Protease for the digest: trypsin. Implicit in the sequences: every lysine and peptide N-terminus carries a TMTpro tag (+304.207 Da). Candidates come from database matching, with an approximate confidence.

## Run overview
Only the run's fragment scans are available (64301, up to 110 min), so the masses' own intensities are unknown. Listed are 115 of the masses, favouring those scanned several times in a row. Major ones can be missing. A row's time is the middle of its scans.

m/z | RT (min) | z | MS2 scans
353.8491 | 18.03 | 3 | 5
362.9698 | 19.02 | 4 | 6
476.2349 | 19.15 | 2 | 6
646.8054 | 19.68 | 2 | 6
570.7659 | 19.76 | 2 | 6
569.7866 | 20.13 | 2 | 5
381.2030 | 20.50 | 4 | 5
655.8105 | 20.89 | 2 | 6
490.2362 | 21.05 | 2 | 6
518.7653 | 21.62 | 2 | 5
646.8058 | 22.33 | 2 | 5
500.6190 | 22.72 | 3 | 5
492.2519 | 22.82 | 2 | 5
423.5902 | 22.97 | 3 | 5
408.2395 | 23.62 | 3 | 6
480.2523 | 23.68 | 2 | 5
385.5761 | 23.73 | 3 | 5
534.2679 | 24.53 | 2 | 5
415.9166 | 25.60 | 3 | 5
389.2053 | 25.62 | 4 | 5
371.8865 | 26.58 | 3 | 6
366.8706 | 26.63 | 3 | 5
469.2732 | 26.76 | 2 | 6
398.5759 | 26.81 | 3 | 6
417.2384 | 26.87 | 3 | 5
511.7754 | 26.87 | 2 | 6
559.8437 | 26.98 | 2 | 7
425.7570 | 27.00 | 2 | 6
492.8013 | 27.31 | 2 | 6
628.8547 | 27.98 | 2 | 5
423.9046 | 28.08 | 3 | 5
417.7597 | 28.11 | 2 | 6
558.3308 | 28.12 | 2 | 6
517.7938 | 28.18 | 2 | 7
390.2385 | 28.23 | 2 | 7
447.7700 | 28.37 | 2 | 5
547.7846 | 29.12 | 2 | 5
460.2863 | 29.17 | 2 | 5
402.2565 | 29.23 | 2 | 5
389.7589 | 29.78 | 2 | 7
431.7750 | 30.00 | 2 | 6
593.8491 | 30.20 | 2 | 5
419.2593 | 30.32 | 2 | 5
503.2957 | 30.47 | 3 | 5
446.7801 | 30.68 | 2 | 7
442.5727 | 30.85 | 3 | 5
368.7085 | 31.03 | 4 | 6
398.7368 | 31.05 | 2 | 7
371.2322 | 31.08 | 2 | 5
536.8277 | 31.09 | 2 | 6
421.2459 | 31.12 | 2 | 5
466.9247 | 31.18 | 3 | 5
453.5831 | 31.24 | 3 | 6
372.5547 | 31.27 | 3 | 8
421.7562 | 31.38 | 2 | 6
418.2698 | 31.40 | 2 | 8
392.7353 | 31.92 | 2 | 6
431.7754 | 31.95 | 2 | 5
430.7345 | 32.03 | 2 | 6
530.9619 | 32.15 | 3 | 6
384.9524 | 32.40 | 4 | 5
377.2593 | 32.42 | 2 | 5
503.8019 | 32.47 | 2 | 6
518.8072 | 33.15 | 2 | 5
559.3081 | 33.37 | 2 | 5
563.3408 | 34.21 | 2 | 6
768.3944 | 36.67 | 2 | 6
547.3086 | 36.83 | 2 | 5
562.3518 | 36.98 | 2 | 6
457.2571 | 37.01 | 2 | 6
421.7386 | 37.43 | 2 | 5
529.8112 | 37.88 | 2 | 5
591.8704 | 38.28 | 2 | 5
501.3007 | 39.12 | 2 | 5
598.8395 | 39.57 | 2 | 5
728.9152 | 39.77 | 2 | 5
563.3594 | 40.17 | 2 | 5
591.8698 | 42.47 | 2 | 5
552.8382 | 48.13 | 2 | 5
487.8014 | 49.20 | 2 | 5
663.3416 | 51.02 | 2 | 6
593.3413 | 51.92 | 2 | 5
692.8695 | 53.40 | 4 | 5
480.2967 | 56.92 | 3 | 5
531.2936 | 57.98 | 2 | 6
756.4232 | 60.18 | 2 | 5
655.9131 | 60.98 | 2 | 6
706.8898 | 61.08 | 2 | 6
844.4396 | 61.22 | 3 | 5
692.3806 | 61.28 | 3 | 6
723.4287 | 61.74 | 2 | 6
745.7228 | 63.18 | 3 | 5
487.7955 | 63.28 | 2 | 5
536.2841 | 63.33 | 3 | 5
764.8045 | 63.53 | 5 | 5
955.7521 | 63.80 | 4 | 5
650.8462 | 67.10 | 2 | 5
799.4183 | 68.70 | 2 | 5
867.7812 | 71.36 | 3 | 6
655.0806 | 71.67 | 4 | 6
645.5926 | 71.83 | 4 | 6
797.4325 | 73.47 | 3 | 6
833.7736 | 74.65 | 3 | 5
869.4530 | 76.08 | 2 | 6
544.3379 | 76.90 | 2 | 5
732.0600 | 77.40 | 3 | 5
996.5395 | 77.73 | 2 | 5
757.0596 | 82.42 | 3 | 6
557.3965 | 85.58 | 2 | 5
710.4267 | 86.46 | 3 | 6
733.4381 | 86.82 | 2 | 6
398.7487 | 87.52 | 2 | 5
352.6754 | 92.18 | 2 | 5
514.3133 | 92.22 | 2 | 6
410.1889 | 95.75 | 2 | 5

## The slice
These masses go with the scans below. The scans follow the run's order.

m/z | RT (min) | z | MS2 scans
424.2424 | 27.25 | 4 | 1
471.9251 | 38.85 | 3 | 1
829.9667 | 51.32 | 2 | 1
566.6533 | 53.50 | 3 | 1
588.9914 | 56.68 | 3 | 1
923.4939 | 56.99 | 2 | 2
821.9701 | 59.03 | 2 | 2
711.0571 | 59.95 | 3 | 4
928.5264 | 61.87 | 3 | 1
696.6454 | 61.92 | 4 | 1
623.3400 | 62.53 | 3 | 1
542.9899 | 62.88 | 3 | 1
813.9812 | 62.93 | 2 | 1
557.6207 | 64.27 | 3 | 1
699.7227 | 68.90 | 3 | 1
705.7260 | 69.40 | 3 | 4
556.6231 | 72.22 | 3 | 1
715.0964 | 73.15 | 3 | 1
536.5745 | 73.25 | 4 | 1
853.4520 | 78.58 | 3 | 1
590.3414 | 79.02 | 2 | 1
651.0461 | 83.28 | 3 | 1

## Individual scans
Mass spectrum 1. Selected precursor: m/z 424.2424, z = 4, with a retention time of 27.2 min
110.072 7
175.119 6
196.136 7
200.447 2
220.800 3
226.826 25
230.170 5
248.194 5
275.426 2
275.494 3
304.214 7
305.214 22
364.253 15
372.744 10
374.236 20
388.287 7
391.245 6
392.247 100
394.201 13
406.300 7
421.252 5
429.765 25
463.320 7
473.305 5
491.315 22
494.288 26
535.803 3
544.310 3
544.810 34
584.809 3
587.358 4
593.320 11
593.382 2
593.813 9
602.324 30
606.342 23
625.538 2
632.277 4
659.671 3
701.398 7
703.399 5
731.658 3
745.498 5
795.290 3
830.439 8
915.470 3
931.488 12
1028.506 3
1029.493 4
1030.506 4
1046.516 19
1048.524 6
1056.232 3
Interpreted peaks: y1 +R (175.119), y2++ +K (304.214), y3++ +H (372.744), y4++ +N (429.765), y5++ +E (494.288), y6++ +T (544.810), y7++ +D (602.324), b1 +S (392.247), b2 +V (491.315), b3 +D (606.342), y4-NH3++ (421.252), y6-H2O++ (535.803), y7-H2O++ (593.320), y7-NH3++ (593.813), b2-H2O (473.305), a1 (364.253), a2 (463.320), imm. H (110.072), whole tag (305.214)
Match: SVDTENHKR
ID confidence: 99%
Lower-ranked matches: none found

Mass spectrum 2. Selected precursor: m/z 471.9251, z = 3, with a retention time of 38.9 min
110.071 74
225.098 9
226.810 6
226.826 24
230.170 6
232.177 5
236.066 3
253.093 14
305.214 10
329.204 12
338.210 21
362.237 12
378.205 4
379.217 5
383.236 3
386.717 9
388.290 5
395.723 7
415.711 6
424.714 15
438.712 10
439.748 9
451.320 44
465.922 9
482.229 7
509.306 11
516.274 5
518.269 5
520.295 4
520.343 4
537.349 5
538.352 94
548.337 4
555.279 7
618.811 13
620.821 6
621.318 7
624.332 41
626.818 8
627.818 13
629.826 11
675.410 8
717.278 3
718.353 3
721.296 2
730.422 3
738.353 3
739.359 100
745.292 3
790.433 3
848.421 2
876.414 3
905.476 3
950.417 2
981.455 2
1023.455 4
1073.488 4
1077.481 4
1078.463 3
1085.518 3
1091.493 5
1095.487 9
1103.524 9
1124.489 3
Interpreted peaks: y1 +K (451.320), y2 +S (538.352), y3 +H (675.410), y3++ (338.210), y4 +D (790.433), y4++ (395.723), b1 +G (362.237), b2 +F (509.306), b3 +D (624.332), b4 +D (739.359), b5 +H (876.414), b5++ (438.712), b6++ +S (482.229), y2-H2O (520.343), y3-H2O++ (329.204), y4-H2O++ (386.717), a5 (848.421), parent-H2O+++ (465.922), internal HS (225.098), internal DH (253.093), imm. H (110.071), whole tag (305.214)
Match: GFDDHSK
ID confidence: 99%
Lower-ranked matches: none found

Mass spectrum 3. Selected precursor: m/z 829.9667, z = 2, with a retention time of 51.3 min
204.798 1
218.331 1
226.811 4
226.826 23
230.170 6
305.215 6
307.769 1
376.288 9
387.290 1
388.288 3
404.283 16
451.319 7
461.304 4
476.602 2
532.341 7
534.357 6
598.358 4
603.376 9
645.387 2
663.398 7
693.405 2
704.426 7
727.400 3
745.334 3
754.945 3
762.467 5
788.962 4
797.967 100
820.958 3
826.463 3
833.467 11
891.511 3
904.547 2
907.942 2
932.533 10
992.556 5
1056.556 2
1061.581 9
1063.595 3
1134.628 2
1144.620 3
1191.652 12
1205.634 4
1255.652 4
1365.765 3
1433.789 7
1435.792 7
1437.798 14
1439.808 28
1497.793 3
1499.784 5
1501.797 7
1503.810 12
Interpreted peaks: y1 +K (451.319), y2 +M[Oxidation] (598.358), y3 +E (727.400), y4 +V (826.463), y6 +TE (1056.556), y9 +GAA (1255.652), b1 +V (404.283), b2 +G (461.304), b3 +A (532.341), b4 +A (603.376), b5 +T (704.426), b6 +E (833.467), b7 +V (932.533), b8 +E (1061.581), y2-CH4SO (534.357), y3-CH4SO (663.398), y4-CH4SO (762.467), y5-CH4SO (891.511), y6-CH4SO (992.556), y7-CH4SO (1063.595), y8-CH4SO (1134.628), y9-CH4SO (1191.652), b9-CH4SO (1144.620), a1 (376.288), a7 (904.547), parent-CH4SO++ (797.967), parent-H2O++ (820.958), whole tag (305.215)
Match: VGAATEVEM[Oxidation]K
ID confidence: 99%
Lower-ranked matches: none found

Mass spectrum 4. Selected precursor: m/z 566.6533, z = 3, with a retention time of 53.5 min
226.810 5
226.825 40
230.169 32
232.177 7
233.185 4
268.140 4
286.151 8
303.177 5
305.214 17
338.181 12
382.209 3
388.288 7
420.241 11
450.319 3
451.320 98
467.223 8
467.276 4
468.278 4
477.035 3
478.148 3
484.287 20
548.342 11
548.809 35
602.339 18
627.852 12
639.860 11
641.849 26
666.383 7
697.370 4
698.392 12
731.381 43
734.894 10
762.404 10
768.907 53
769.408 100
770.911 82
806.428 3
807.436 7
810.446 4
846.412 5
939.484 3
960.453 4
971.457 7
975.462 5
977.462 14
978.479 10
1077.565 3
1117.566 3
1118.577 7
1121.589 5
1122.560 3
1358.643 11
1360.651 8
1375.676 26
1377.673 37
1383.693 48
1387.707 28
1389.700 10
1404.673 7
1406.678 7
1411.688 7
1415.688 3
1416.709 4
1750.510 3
Interpreted peaks: y2 +QR (303.177), y4 +WL (602.339), y5 +E (731.381), y6 +D (846.412), y7++ +K (639.860), b1 +D (420.241), b3++ +KD (484.287), b4++ +E (548.809), b5++ +W (641.849), b6++ +L (698.392), y2-NH3 (286.151), whole tag (305.214)
Match: DKDEWLQR
ID confidence: 99%
Lower-ranked matches: none found

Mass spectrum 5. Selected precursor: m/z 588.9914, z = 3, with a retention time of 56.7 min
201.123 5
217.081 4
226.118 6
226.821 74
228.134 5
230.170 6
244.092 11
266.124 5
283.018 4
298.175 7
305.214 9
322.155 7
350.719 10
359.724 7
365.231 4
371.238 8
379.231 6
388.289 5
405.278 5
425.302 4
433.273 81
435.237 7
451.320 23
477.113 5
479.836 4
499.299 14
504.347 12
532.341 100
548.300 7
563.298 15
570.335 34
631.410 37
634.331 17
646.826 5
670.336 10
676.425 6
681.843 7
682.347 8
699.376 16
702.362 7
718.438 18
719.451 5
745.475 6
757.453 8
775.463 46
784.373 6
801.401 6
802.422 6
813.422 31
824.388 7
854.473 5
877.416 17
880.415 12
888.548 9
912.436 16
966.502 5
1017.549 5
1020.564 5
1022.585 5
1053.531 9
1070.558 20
Interpreted peaks: y2 +M[Oxidation]R (322.155), y3 +L (435.237), y4 +Q (563.298), y5 +A (634.331), y7 +NE (877.416), b1 +Q (433.273), b2 +V (532.341), b3 +V (631.410), b4 +S (718.438), b5 +G (775.463), b6 +L (888.548), y3-CH4SO (371.238), y4-CH4SO (499.299), y5-CH4SO (570.335), y6-CH4SO (699.376), y7-CH4SO (813.422), y10-CH4SO (1070.558), b5-H2O (757.453), a1 (405.278), a2 (504.347), internal LN (228.134), internal NE (244.092), whole tag (305.214)
Match: QVVSGLNEAQLM[Oxidation]R
ID confidence: 99%
Lower-ranked matches: none found

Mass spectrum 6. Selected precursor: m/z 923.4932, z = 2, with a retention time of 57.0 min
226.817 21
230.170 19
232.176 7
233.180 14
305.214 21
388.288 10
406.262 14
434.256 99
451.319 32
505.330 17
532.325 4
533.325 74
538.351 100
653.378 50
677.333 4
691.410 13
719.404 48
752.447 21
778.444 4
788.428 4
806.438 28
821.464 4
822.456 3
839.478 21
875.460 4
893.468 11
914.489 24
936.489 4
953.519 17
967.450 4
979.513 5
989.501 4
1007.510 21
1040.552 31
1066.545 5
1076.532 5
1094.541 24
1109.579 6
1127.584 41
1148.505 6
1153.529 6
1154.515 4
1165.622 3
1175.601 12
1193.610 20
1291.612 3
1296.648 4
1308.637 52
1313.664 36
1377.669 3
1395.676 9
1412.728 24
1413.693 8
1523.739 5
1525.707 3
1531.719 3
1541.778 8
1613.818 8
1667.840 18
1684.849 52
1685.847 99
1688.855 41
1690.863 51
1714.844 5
Interpreted peaks: y1 +K (451.319), y2 +S (538.351), y3 +D (653.378), y4 +V (752.447), y5 +S (839.478), y6 +N (953.519), y7 +S (1040.552), y8 +S (1127.584), y9 +W (1313.664), y10 +V (1412.728), b1 +E (434.256), b2 +V (533.325), b3 +W (719.404), b4 +S (806.438), b5 +S (893.468), b6 +N (1007.510), b7 +S (1094.541), b8 +V (1193.610), b9 +D (1308.637), b10 +S (1395.676), y5-H2O (821.464), y5-NH3 (822.456), y6-NH3 (936.489), y8-H2O (1109.579), y9-NH3 (1296.648), b4-H2O (788.428), b5-H2O (875.460), b6-H2O (989.501), b7-H2O (1076.532), b8-H2O (1175.601), b9-NH3 (1291.612), b10-H2O (1377.669), a1 (406.262), a2 (505.330), a3 (691.410), a4 (778.444), a6 (979.513), a7 (1066.545), a8 (1165.622), parent-H2O++ (914.489), whole tag (305.214)
Match: EVWSSNSVDSK
ID confidence: 99%
Lower-ranked matches: none found

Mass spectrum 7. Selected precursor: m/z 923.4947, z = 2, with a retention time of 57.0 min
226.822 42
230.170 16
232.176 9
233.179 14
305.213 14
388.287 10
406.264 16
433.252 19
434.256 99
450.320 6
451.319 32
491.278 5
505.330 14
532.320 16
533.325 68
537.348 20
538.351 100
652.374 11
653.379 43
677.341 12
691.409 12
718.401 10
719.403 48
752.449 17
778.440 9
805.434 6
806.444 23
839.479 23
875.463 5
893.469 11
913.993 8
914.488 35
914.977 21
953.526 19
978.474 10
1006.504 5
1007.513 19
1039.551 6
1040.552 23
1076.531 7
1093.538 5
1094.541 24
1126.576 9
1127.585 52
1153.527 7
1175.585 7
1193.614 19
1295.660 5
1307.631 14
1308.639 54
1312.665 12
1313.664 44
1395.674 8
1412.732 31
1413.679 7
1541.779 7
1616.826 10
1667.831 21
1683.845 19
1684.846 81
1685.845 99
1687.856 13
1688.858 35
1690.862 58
The same precursor as scan 6 and at about the same time. Recurring here: scan 6's y3, y4, y5, y6, y7, y8, y9 and y10.
Interpreted peaks: y1 +K (451.319), y2 +S (538.351), y3 +D (653.379), y4 +V (752.449), y5 +S (839.479), y6 +N (953.526), y7 +S (1040.552), y8 +S (1127.585), y9 +W (1313.664), y10 +V (1412.732), b1 +E (434.256), b2 +V (533.325), b3 +W (719.403), b4 +S (806.444), b5 +S (893.469), b6 +N (1007.513), b7 +S (1094.541), b8 +V (1193.614), b9 +D (1308.639), b10 +S (1395.674), y9-H2O (1295.660), b5-H2O (875.463), b7-H2O (1076.531), a1 (406.264), a2 (505.330), a3 (691.409), a4 (778.440), parent-H2O++ (914.488), parent-NH3++ (914.977), whole tag (305.213)
Match: EVWSSNSVDSK
ID confidence: 99%
Lower-ranked matches: none found

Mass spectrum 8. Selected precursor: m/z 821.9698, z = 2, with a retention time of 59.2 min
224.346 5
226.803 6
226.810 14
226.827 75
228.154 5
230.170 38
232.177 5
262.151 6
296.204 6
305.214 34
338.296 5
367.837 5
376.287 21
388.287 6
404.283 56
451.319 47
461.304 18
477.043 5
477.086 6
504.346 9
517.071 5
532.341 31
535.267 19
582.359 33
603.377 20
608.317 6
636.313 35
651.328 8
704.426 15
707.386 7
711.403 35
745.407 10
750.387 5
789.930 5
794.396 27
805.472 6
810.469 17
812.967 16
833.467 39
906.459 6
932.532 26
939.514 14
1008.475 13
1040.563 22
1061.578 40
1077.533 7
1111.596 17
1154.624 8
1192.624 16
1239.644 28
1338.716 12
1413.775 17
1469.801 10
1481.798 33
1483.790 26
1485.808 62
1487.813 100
Compared with scan 3, this peptide measures about 15.99 Da lighter. Shared peaks include scan 3's b2, b3, b4, b5, b6, b7, b8 and y1. Moved by the same mass: scan 3's y2 to 582.359, y3 to 711.403, y4 to 810.469, y6 to 1040.563.
Interpreted peaks: y1 +K (451.319), y2 +M (582.359), y3 +E (711.403), y4 +V (810.469), y5 +E (939.514), y6 +T (1040.563), y7 +A (1111.596), b1 +V (404.283), b2 +G (461.304), b3 +A (532.341), b4 +A (603.377), b5 +T (704.426), b6 +E (833.467), b7 +V (932.532), b8 +E (1061.578), b9 +M (1192.624), a1 (376.287), a3 (504.346), a6 (805.472), parent-H2O++ (812.967), whole tag (305.214)
Match: VGAATEVEMK
ID confidence: 99%
Lower-ranked matches: none found

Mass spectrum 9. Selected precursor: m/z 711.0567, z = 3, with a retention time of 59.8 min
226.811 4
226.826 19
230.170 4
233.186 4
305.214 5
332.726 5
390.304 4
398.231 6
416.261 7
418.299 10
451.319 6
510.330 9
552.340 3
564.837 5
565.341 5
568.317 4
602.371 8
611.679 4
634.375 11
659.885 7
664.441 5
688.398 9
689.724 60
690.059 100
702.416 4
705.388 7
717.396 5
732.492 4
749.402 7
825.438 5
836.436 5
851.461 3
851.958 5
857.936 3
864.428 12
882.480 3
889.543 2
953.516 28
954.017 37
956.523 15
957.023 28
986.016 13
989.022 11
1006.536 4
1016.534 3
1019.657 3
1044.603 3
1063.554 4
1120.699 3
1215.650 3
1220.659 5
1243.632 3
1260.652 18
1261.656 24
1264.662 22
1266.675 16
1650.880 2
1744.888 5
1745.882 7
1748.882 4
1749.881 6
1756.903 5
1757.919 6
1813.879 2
Interpreted peaks: y3 +GKR (664.441), y3++ (332.726), y6 +IIE (1019.657), y6++ (510.330), y7 +T (1120.699), b1 +L (418.299), b3 +TD (634.375), b4 +D (749.402), b5 +D (864.428), y5-NH3 (889.543), y7-NH3++ (552.340), a1 (390.304), a5 (836.436), parent-CH4SO+++ (689.724), parent-NH3+++ (705.388), whole tag (305.214), parent-CH4SO+++ M+1 (690.059)
Match: LTDDDM[Oxidation]TIIEGKR
ID confidence: 90%
Lower-ranked matches: none found

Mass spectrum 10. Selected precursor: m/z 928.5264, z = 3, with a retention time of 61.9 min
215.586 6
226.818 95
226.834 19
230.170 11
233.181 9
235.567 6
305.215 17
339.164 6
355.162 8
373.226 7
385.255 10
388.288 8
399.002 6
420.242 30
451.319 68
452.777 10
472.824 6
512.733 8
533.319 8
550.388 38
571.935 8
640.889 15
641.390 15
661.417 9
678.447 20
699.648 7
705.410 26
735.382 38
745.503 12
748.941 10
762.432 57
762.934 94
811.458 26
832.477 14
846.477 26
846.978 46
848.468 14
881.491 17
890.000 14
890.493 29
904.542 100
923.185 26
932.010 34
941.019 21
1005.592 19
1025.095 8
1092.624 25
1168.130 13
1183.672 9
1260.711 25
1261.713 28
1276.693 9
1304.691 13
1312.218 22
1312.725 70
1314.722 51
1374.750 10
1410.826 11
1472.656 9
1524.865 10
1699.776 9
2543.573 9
Interpreted peaks: y1 +K (451.319), y2 +V (550.388), y3 +Q (678.447), y5 +PE (904.542), y5++ (452.777), y6 +T (1005.592), y7 +S (1092.624), y9 +PA (1260.711), y10 +N (1374.750), y13++ +IKE (1025.095), b1 +D (420.242), b4 +LSD (735.382), b5 +I (848.468), b6++ +K (640.889), b7++ +E (705.410), b8++ +N (762.432), b10++ +PA (846.477), b11++ +S (890.000), y3-NH3 (661.417), b12-NH3++ (932.010), internal PEQ (355.162), whole tag (305.215), b6++ M+1 (641.390), b8++ M+1 (762.934), b10++ M+1 (846.978), y9 M+1 (1261.713)
Match: DLSDIKENPASTPEQVK
ID confidence: 99%
Lower-ranked matches: none found

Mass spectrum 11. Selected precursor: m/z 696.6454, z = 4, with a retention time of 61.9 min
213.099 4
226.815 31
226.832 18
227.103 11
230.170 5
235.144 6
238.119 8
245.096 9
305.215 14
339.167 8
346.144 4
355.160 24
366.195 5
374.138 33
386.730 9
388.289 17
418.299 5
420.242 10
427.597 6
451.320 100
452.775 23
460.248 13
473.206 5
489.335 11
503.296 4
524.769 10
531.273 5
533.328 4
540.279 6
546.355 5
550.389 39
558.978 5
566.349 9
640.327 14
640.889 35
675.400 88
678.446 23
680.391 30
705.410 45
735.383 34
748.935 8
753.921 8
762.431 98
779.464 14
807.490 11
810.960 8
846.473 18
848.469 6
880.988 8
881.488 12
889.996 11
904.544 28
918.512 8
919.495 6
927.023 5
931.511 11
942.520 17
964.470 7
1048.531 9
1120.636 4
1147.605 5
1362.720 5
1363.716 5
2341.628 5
Same neutral mass as scan 10, in a different charge state and at about the same time. Recurring here: scan 10's b8++, b10++, b11++, y1, y2, y3, y5 and y5++.
Interpreted peaks: y1 +K (451.320), y2 +V (550.389), y3 +Q (678.446), y4 +E (807.490), y5 +P (904.544), y5++ (452.775), y6++ +T (503.296), b1 +D (420.242), b2 +L (533.328), b4 +SD (735.383), b5 +I (848.469), b6++ +K (640.889), b7++ +E (705.410), b8++ +N (762.431), b9++ +P (810.960), b10++ +A (846.473), b11++ +S (889.996), b8-NH3++ (753.921), b11-H2O++ (880.988), b11-NH3++ (881.488), b12-H2O++ (931.511), internal PE (227.103), internal PEQ (355.160), whole tag (305.215)
Match: DLSDIKENPASTPEQVK
ID confidence: 99%
Lower-ranked matches: none found
Probable second peptide in the scan: LAGEPM[Oxidation]EVYVNDK, 3+, precursor 697.04. Ions: b2 (489.335), b3 (546.355), y2 (566.349), b4 (675.400), y3 (680.391), y4 (779.464), b6 (919.495), y5 (942.520), b7 (1048.531), b8 (1147.605)

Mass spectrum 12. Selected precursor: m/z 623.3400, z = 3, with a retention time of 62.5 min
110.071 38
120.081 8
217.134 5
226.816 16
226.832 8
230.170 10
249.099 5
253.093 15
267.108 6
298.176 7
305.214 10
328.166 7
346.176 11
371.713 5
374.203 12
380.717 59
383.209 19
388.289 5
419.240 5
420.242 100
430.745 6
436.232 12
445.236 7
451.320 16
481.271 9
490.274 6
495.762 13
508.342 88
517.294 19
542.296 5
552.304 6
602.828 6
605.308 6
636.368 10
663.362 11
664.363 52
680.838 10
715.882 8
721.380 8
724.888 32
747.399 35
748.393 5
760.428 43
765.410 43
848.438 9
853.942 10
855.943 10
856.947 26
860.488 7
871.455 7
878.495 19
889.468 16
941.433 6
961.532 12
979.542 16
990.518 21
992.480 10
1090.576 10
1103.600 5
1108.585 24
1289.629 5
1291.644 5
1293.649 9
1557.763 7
Interpreted peaks: y1 +K (451.320), y2 +G (508.342), y4 +HD (760.428), y4++ (380.717), y5 +E (889.468), y5++ (445.236), y6 +T (990.518), y6++ (495.762), y7 +L (1103.600), y7++ (552.304), y8++ +T (602.828), y10++ +PF (724.888), b1 +D (420.242), b2 +P (517.294), b3 +F (664.363), b4 +T (765.410), b5 +L (878.495), b6 +T (979.542), b7 +E (1108.585), b9++ +HD (680.838), y4-H2O++ (371.713), y5-H2O (871.455), y5-H2O++ (436.232), y10-H2O++ (715.882), b4-H2O (747.399), b5-H2O (860.488), b6-H2O (961.532), b7-H2O (1090.576), a3 (636.368), internal EH-H2O (249.099), internal HD (253.093), internal EH (267.108), internal PFT-H2O (328.166), internal PFT (346.176), imm. H (110.071), imm. F (120.081), whole tag (305.214)
Match: DPFTLTEHDGK
ID confidence: 99%
Lower-ranked matches: none found

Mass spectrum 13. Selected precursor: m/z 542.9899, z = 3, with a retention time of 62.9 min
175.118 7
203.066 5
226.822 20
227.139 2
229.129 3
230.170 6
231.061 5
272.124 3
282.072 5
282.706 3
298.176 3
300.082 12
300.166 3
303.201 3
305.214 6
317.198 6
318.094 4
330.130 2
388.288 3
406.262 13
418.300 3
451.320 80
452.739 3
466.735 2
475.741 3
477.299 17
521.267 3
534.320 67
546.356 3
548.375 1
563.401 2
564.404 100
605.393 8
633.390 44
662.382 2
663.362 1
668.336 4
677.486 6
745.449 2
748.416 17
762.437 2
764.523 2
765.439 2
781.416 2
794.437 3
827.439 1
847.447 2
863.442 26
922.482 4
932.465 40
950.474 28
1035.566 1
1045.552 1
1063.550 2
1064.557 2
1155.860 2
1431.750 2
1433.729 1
Interpreted peaks: y1 +K (451.320), y2 +L (564.404), y2++ (282.706), y3 +I (677.486), y4 +S (764.523), b1 +T (406.262), b2 +A (477.299), b3 +G (534.320), b4 +V (633.390), b5 +D (748.416), b6 +D (863.442), b7 +S (950.474), b8 +I (1063.550), b7-H2O (932.465), b8-H2O (1045.552), a4 (605.393), a7 (922.482), a8 (1035.566), internal DS (203.066), internal DD (231.061), internal GVD (272.124), internal DDS-H2O (300.082), internal DDS (318.094), internal VDD (330.130), whole tag (305.214), b8 M+1 (1064.557)
Match: TAGVDDSILK
ID confidence: 99%
Lower-ranked matches: none found

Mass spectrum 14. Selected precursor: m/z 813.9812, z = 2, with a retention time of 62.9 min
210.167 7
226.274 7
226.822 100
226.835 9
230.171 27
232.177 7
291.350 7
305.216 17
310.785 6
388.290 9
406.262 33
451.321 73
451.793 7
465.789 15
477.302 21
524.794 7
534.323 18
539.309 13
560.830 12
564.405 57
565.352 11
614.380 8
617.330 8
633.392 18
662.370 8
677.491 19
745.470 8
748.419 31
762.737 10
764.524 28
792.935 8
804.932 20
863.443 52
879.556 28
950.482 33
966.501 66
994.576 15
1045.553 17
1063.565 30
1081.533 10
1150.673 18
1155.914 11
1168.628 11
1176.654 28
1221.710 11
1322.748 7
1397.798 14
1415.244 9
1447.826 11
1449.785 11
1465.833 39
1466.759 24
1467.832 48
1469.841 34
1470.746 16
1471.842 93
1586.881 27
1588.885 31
Same neutral mass as scan 13, at another charge and at about the same time. Shared peaks include that scan's b5, b6, b7, b8, y1, y2, y3 and y4.
Interpreted peaks: y1 +K (451.321), y2 +L (564.405), y3 +I (677.491), y4 +S (764.524), y5 +D (879.556), y6 +D (994.576), y8 +GV (1150.673), y9 +A (1221.710), b1 +T (406.262), b2 +A (477.302), b3 +G (534.323), b4 +V (633.392), b5 +D (748.419), b6 +D (863.443), b7 +S (950.482), b8 +I (1063.565), b9 +L (1176.654), b8-H2O (1045.553), whole tag (305.216)
Match: TAGVDDSILK
ID confidence: 99%
Lower-ranked matches: none found

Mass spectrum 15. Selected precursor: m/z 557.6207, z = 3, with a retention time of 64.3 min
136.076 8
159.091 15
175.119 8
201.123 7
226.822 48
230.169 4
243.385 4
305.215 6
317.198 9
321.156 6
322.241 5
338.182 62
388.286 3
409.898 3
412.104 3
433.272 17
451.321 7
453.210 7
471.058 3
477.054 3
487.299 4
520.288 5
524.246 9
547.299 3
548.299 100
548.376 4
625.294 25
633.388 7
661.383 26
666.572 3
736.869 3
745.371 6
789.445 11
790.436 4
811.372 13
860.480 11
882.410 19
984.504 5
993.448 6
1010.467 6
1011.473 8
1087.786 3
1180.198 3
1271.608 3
Interpreted peaks: y1 +R (175.119), y2 +Y (338.182), y3 +D (453.210), y4 +A (524.246), y5 +T (625.294), y6 +W (811.372), y7 +A (882.410), y8 +Q (1010.467), b1 +Q (433.272), b2 +D (548.299), b3 +I (661.383), b4 +Q (789.445), b5 +A (860.480), y2-NH3 (321.156), y8-NH3 (993.448), a3 (633.388), imm. Y (136.076), imm. W (159.091), whole tag (305.215)
Match: QDIQAWTADYR
ID confidence: 99%
Lower-ranked matches: none found

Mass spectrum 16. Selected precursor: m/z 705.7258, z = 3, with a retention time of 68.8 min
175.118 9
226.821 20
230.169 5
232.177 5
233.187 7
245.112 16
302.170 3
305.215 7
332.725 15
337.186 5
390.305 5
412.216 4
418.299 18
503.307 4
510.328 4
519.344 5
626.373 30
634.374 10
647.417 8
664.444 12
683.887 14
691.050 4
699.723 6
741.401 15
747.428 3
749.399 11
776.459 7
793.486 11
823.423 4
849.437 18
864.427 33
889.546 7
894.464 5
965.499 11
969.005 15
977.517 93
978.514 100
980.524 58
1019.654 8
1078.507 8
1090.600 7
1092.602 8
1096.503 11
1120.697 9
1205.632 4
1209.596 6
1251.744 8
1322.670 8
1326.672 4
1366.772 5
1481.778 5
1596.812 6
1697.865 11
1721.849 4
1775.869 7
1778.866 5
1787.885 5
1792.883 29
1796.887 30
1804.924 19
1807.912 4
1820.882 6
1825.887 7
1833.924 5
Relative to scan 9, the neutral mass is about 15.99 Da lighter. The peaks in common include that scan's b3, b4, b5, y3, y3++, y6, y6++ and y7.
Interpreted peaks: y1 +R (175.118), y3 +GK (664.444), y3++ (332.725), y4 +E (793.486), y6 +II (1019.654), y6++ (510.328), y7 +T (1120.697), y8 +M (1251.744), y8++ (626.373), y9 +D (1366.772), y9++ (683.887), y10 +D (1481.778), y10++ (741.401), y11 +D (1596.812), y12 +T (1697.865), y12++ (849.437), b1 +L (418.299), b2 +T (519.344), b3 +D (634.374), b4 +D (749.399), b5 +D (864.427), b7 +MT (1096.503), b8 +I (1209.596), b9 +I (1322.670), y3-NH3 (647.417), y4-NH3 (776.459), y5-NH3 (889.546), b7-H2O (1078.507), a1 (390.305), parent-H2O+++ (699.723), whole tag (305.215)
Match: LTDDDMTIIEGKR
ID confidence: 99%
Lower-ranked matches: none found

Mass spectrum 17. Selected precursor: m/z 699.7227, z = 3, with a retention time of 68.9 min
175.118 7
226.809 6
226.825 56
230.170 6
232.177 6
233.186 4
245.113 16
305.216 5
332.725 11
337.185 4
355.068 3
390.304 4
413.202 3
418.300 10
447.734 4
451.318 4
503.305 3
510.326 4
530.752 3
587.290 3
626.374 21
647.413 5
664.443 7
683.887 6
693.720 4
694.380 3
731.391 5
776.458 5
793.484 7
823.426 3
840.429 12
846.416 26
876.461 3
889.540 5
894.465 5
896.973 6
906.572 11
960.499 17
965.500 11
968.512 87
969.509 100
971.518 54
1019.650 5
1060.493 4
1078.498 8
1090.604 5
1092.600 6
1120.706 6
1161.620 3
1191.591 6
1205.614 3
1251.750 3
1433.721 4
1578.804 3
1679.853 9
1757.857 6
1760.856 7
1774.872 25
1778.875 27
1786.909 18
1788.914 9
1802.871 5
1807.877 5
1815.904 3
Interpreted peaks: y1 +R (175.118), y3 +GK (664.443), y3++ (332.725), y4 +E (793.484), y5 +I (906.572), y6 +I (1019.650), y6++ (510.326), y7 +T (1120.706), y8 +M (1251.750), y8++ (626.374), y9++ +D (683.887), y11 +D[Dehydrated]D (1578.804), y12 +T (1679.853), y12++ (840.429), b1 +L (418.300), b4 +TD[Dehydrated]D (731.391), b5 +D (846.416), b7 +MT (1078.498), b8 +I (1191.591), b10 +IE (1433.721), y3-NH3 (647.413), y4-NH3 (776.458), y5-NH3 (889.540), b7-H2O (1060.493), a1 (390.304), parent-H2O+++ (693.720), whole tag (305.216)
Match: LTD[Dehydrated]DDMTIIEGKR
ID confidence: 35%
Lower-ranked matches: LTDD[Dehydrated]DMTIIEGKR, 35%; LT[Dehydrated]DDDMTIIEGKR, 15%

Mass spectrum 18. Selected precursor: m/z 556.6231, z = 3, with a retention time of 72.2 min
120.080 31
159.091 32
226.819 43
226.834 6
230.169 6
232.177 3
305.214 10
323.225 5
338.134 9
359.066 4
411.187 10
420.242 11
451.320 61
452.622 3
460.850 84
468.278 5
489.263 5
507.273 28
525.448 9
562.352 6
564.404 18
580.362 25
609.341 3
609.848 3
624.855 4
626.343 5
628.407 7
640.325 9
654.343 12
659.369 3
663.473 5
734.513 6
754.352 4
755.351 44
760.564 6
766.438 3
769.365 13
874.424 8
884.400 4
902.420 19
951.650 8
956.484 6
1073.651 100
Interpreted peaks: y1 +K (451.320), y2 +E (580.362), y3 +W (766.438), b1 +Y (468.278), b3 +GD (640.325), b4 +D (755.351), b5 +F (902.420), y2-H2O (562.352), a5 (874.424), imm. F (120.080), imm. W (159.091), whole tag (305.214)
Match: YGDDFWEK
ID confidence: 99%
Lower-ranked matches: none found

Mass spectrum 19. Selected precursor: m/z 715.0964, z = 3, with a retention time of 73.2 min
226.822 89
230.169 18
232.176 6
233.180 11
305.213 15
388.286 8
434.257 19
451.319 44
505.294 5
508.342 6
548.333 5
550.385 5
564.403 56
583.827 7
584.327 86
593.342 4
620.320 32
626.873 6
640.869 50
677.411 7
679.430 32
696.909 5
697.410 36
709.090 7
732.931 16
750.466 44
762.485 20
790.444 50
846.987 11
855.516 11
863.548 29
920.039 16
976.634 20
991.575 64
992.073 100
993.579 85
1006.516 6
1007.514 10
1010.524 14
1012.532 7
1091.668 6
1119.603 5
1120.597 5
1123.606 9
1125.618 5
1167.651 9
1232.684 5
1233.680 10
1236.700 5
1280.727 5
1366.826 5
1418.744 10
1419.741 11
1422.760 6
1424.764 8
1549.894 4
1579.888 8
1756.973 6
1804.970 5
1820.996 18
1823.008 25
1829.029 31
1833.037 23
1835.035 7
Interpreted peaks: y1 +K (451.319), y2 +L (564.403), y3 +D (679.430), y4 +A (750.466), y5 +I (863.548), y6 +I (976.634), y7 +D (1091.668), y8++ +K (762.485), y10++ +AD (855.516), b1 +E (434.257), b2 +A (505.294), b3 +D (620.320), b5 +KD (1167.651), b5++ (584.327), b6 +I (1280.727), b6++ (640.869), b7++ +I (697.410), b8++ +A (732.931), b9 +D (1579.888), b9++ (790.444), b10++ +L (846.987), parent-H2O+++ (709.090), internal DK (548.333), whole tag (305.213)
Match: EADKDIIADLK
ID confidence: 99%
Lower-ranked matches: none found

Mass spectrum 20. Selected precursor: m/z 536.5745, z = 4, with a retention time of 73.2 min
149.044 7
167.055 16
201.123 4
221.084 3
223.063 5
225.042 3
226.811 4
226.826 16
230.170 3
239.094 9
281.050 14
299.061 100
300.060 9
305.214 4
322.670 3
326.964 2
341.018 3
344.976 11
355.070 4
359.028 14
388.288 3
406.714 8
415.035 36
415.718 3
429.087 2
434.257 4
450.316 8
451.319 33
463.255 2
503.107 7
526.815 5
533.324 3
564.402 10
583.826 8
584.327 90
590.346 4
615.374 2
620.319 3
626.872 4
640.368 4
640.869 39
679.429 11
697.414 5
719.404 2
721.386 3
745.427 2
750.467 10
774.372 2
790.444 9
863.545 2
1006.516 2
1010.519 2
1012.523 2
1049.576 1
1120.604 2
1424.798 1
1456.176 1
Same neutral mass as scan 19, at another charge and at about the same time. Recurring here: that scan's b6++, b7++, b9++, y1, y2, y3, y4 and y5.
Interpreted peaks: y1 +K (451.319), y2 +L (564.402), y3 +D (679.429), y4 +A (750.467), y5 +I (863.545), b1 +E (434.257), b3 +AD (620.319), b4++ +K (526.815), b5++ +D (584.327), b6++ +I (640.869), b7++ +I (697.414), b9++ +AD (790.444), whole tag (305.214)
Match: EADKDIIADLK
ID confidence: 99%
Lower-ranked matches: none found

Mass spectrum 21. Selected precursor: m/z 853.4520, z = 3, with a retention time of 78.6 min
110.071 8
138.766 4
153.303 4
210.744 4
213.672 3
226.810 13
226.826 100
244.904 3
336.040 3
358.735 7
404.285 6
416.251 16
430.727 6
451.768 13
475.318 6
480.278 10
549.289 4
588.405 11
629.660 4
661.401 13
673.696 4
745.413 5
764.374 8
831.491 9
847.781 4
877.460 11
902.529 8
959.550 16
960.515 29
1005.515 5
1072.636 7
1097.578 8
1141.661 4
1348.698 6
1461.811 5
Interpreted peaks: y5 (661.401), y8 +PSD (960.515), y9 +H (1097.578), y9++ (549.289), b4 (764.374), b5 +L (877.460), b6 +Q (1005.515), b9 +LTE (1348.698), parent-NH3+++ (847.781), imm. H (110.071)
Match: EQDSLQLTELHPSDYPLLR
ID confidence: 90%
Lower-ranked matches: none found

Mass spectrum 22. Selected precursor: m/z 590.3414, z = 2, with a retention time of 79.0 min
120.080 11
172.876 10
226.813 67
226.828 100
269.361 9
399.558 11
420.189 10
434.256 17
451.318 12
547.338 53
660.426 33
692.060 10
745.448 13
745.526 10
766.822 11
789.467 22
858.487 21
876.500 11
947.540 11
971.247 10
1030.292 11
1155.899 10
Interpreted peaks: b1 +E (434.256), b2 +L (547.338), b3 +L (660.426), b4 +Q[Deamidated] (789.467), b5 +S (876.500), b6 +A (947.540), b5-H2O (858.487)
Match: ELLQ[Deamidated]SALT
ID confidence: 99%
Lower-ranked matches: none found

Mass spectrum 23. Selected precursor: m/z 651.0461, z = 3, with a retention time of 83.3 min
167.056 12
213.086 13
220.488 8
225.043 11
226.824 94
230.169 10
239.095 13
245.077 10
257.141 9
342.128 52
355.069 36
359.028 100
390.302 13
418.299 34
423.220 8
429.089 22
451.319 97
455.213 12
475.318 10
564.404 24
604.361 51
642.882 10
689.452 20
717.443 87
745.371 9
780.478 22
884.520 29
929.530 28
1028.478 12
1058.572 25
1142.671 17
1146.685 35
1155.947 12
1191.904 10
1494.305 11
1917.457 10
Interpreted peaks: y1 +K (451.319), y2 +I (564.404), y4 +ES (780.478), b1 +I (418.299), b2 +G (475.318), b3 +E (604.361), b4 +L (717.443), b6 +PD (929.530), b7 +E (1058.572), a1 (390.302), a4 (689.452), internal PD (213.086), internal DE (245.077), internal PDE (342.128), internal ELPD (455.213)
Match: IGELPDEIESIK
ID confidence: 99%
Lower-ranked matches: none found

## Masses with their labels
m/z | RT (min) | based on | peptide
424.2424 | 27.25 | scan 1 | SVDTENHKR
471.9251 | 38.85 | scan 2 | GFDDHSK
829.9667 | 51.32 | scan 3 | VGAATEVEM[Oxidation]K
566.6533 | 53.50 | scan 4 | DKDEWLQR
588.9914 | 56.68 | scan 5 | QVVSGLNEAQLM[Oxidation]R
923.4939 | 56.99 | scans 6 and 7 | EVWSSNSVDSK
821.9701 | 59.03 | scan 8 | VGAATEVEMK
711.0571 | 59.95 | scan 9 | LTDDDM[Oxidation]TIIEGKR
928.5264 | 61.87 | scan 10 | DLSDIKENPASTPEQVK
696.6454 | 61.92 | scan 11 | DLSDIKENPASTPEQVK
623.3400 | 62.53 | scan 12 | DPFTLTEHDGK
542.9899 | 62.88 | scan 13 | TAGVDDSILK
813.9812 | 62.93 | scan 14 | TAGVDDSILK
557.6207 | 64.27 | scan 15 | QDIQAWTADYR
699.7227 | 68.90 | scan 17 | LTD[Dehydrated]DDMTIIEGKR (site uncertain)
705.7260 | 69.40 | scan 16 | LTDDDMTIIEGKR
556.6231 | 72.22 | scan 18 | YGDDFWEK
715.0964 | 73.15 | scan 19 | EADKDIIADLK
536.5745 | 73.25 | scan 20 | EADKDIIADLK
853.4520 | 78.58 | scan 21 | EQDSLQLTELHPSDYPLLR
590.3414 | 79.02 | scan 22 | ELLQ[Deamidated]SALT
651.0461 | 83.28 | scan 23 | IGELPDEIESIK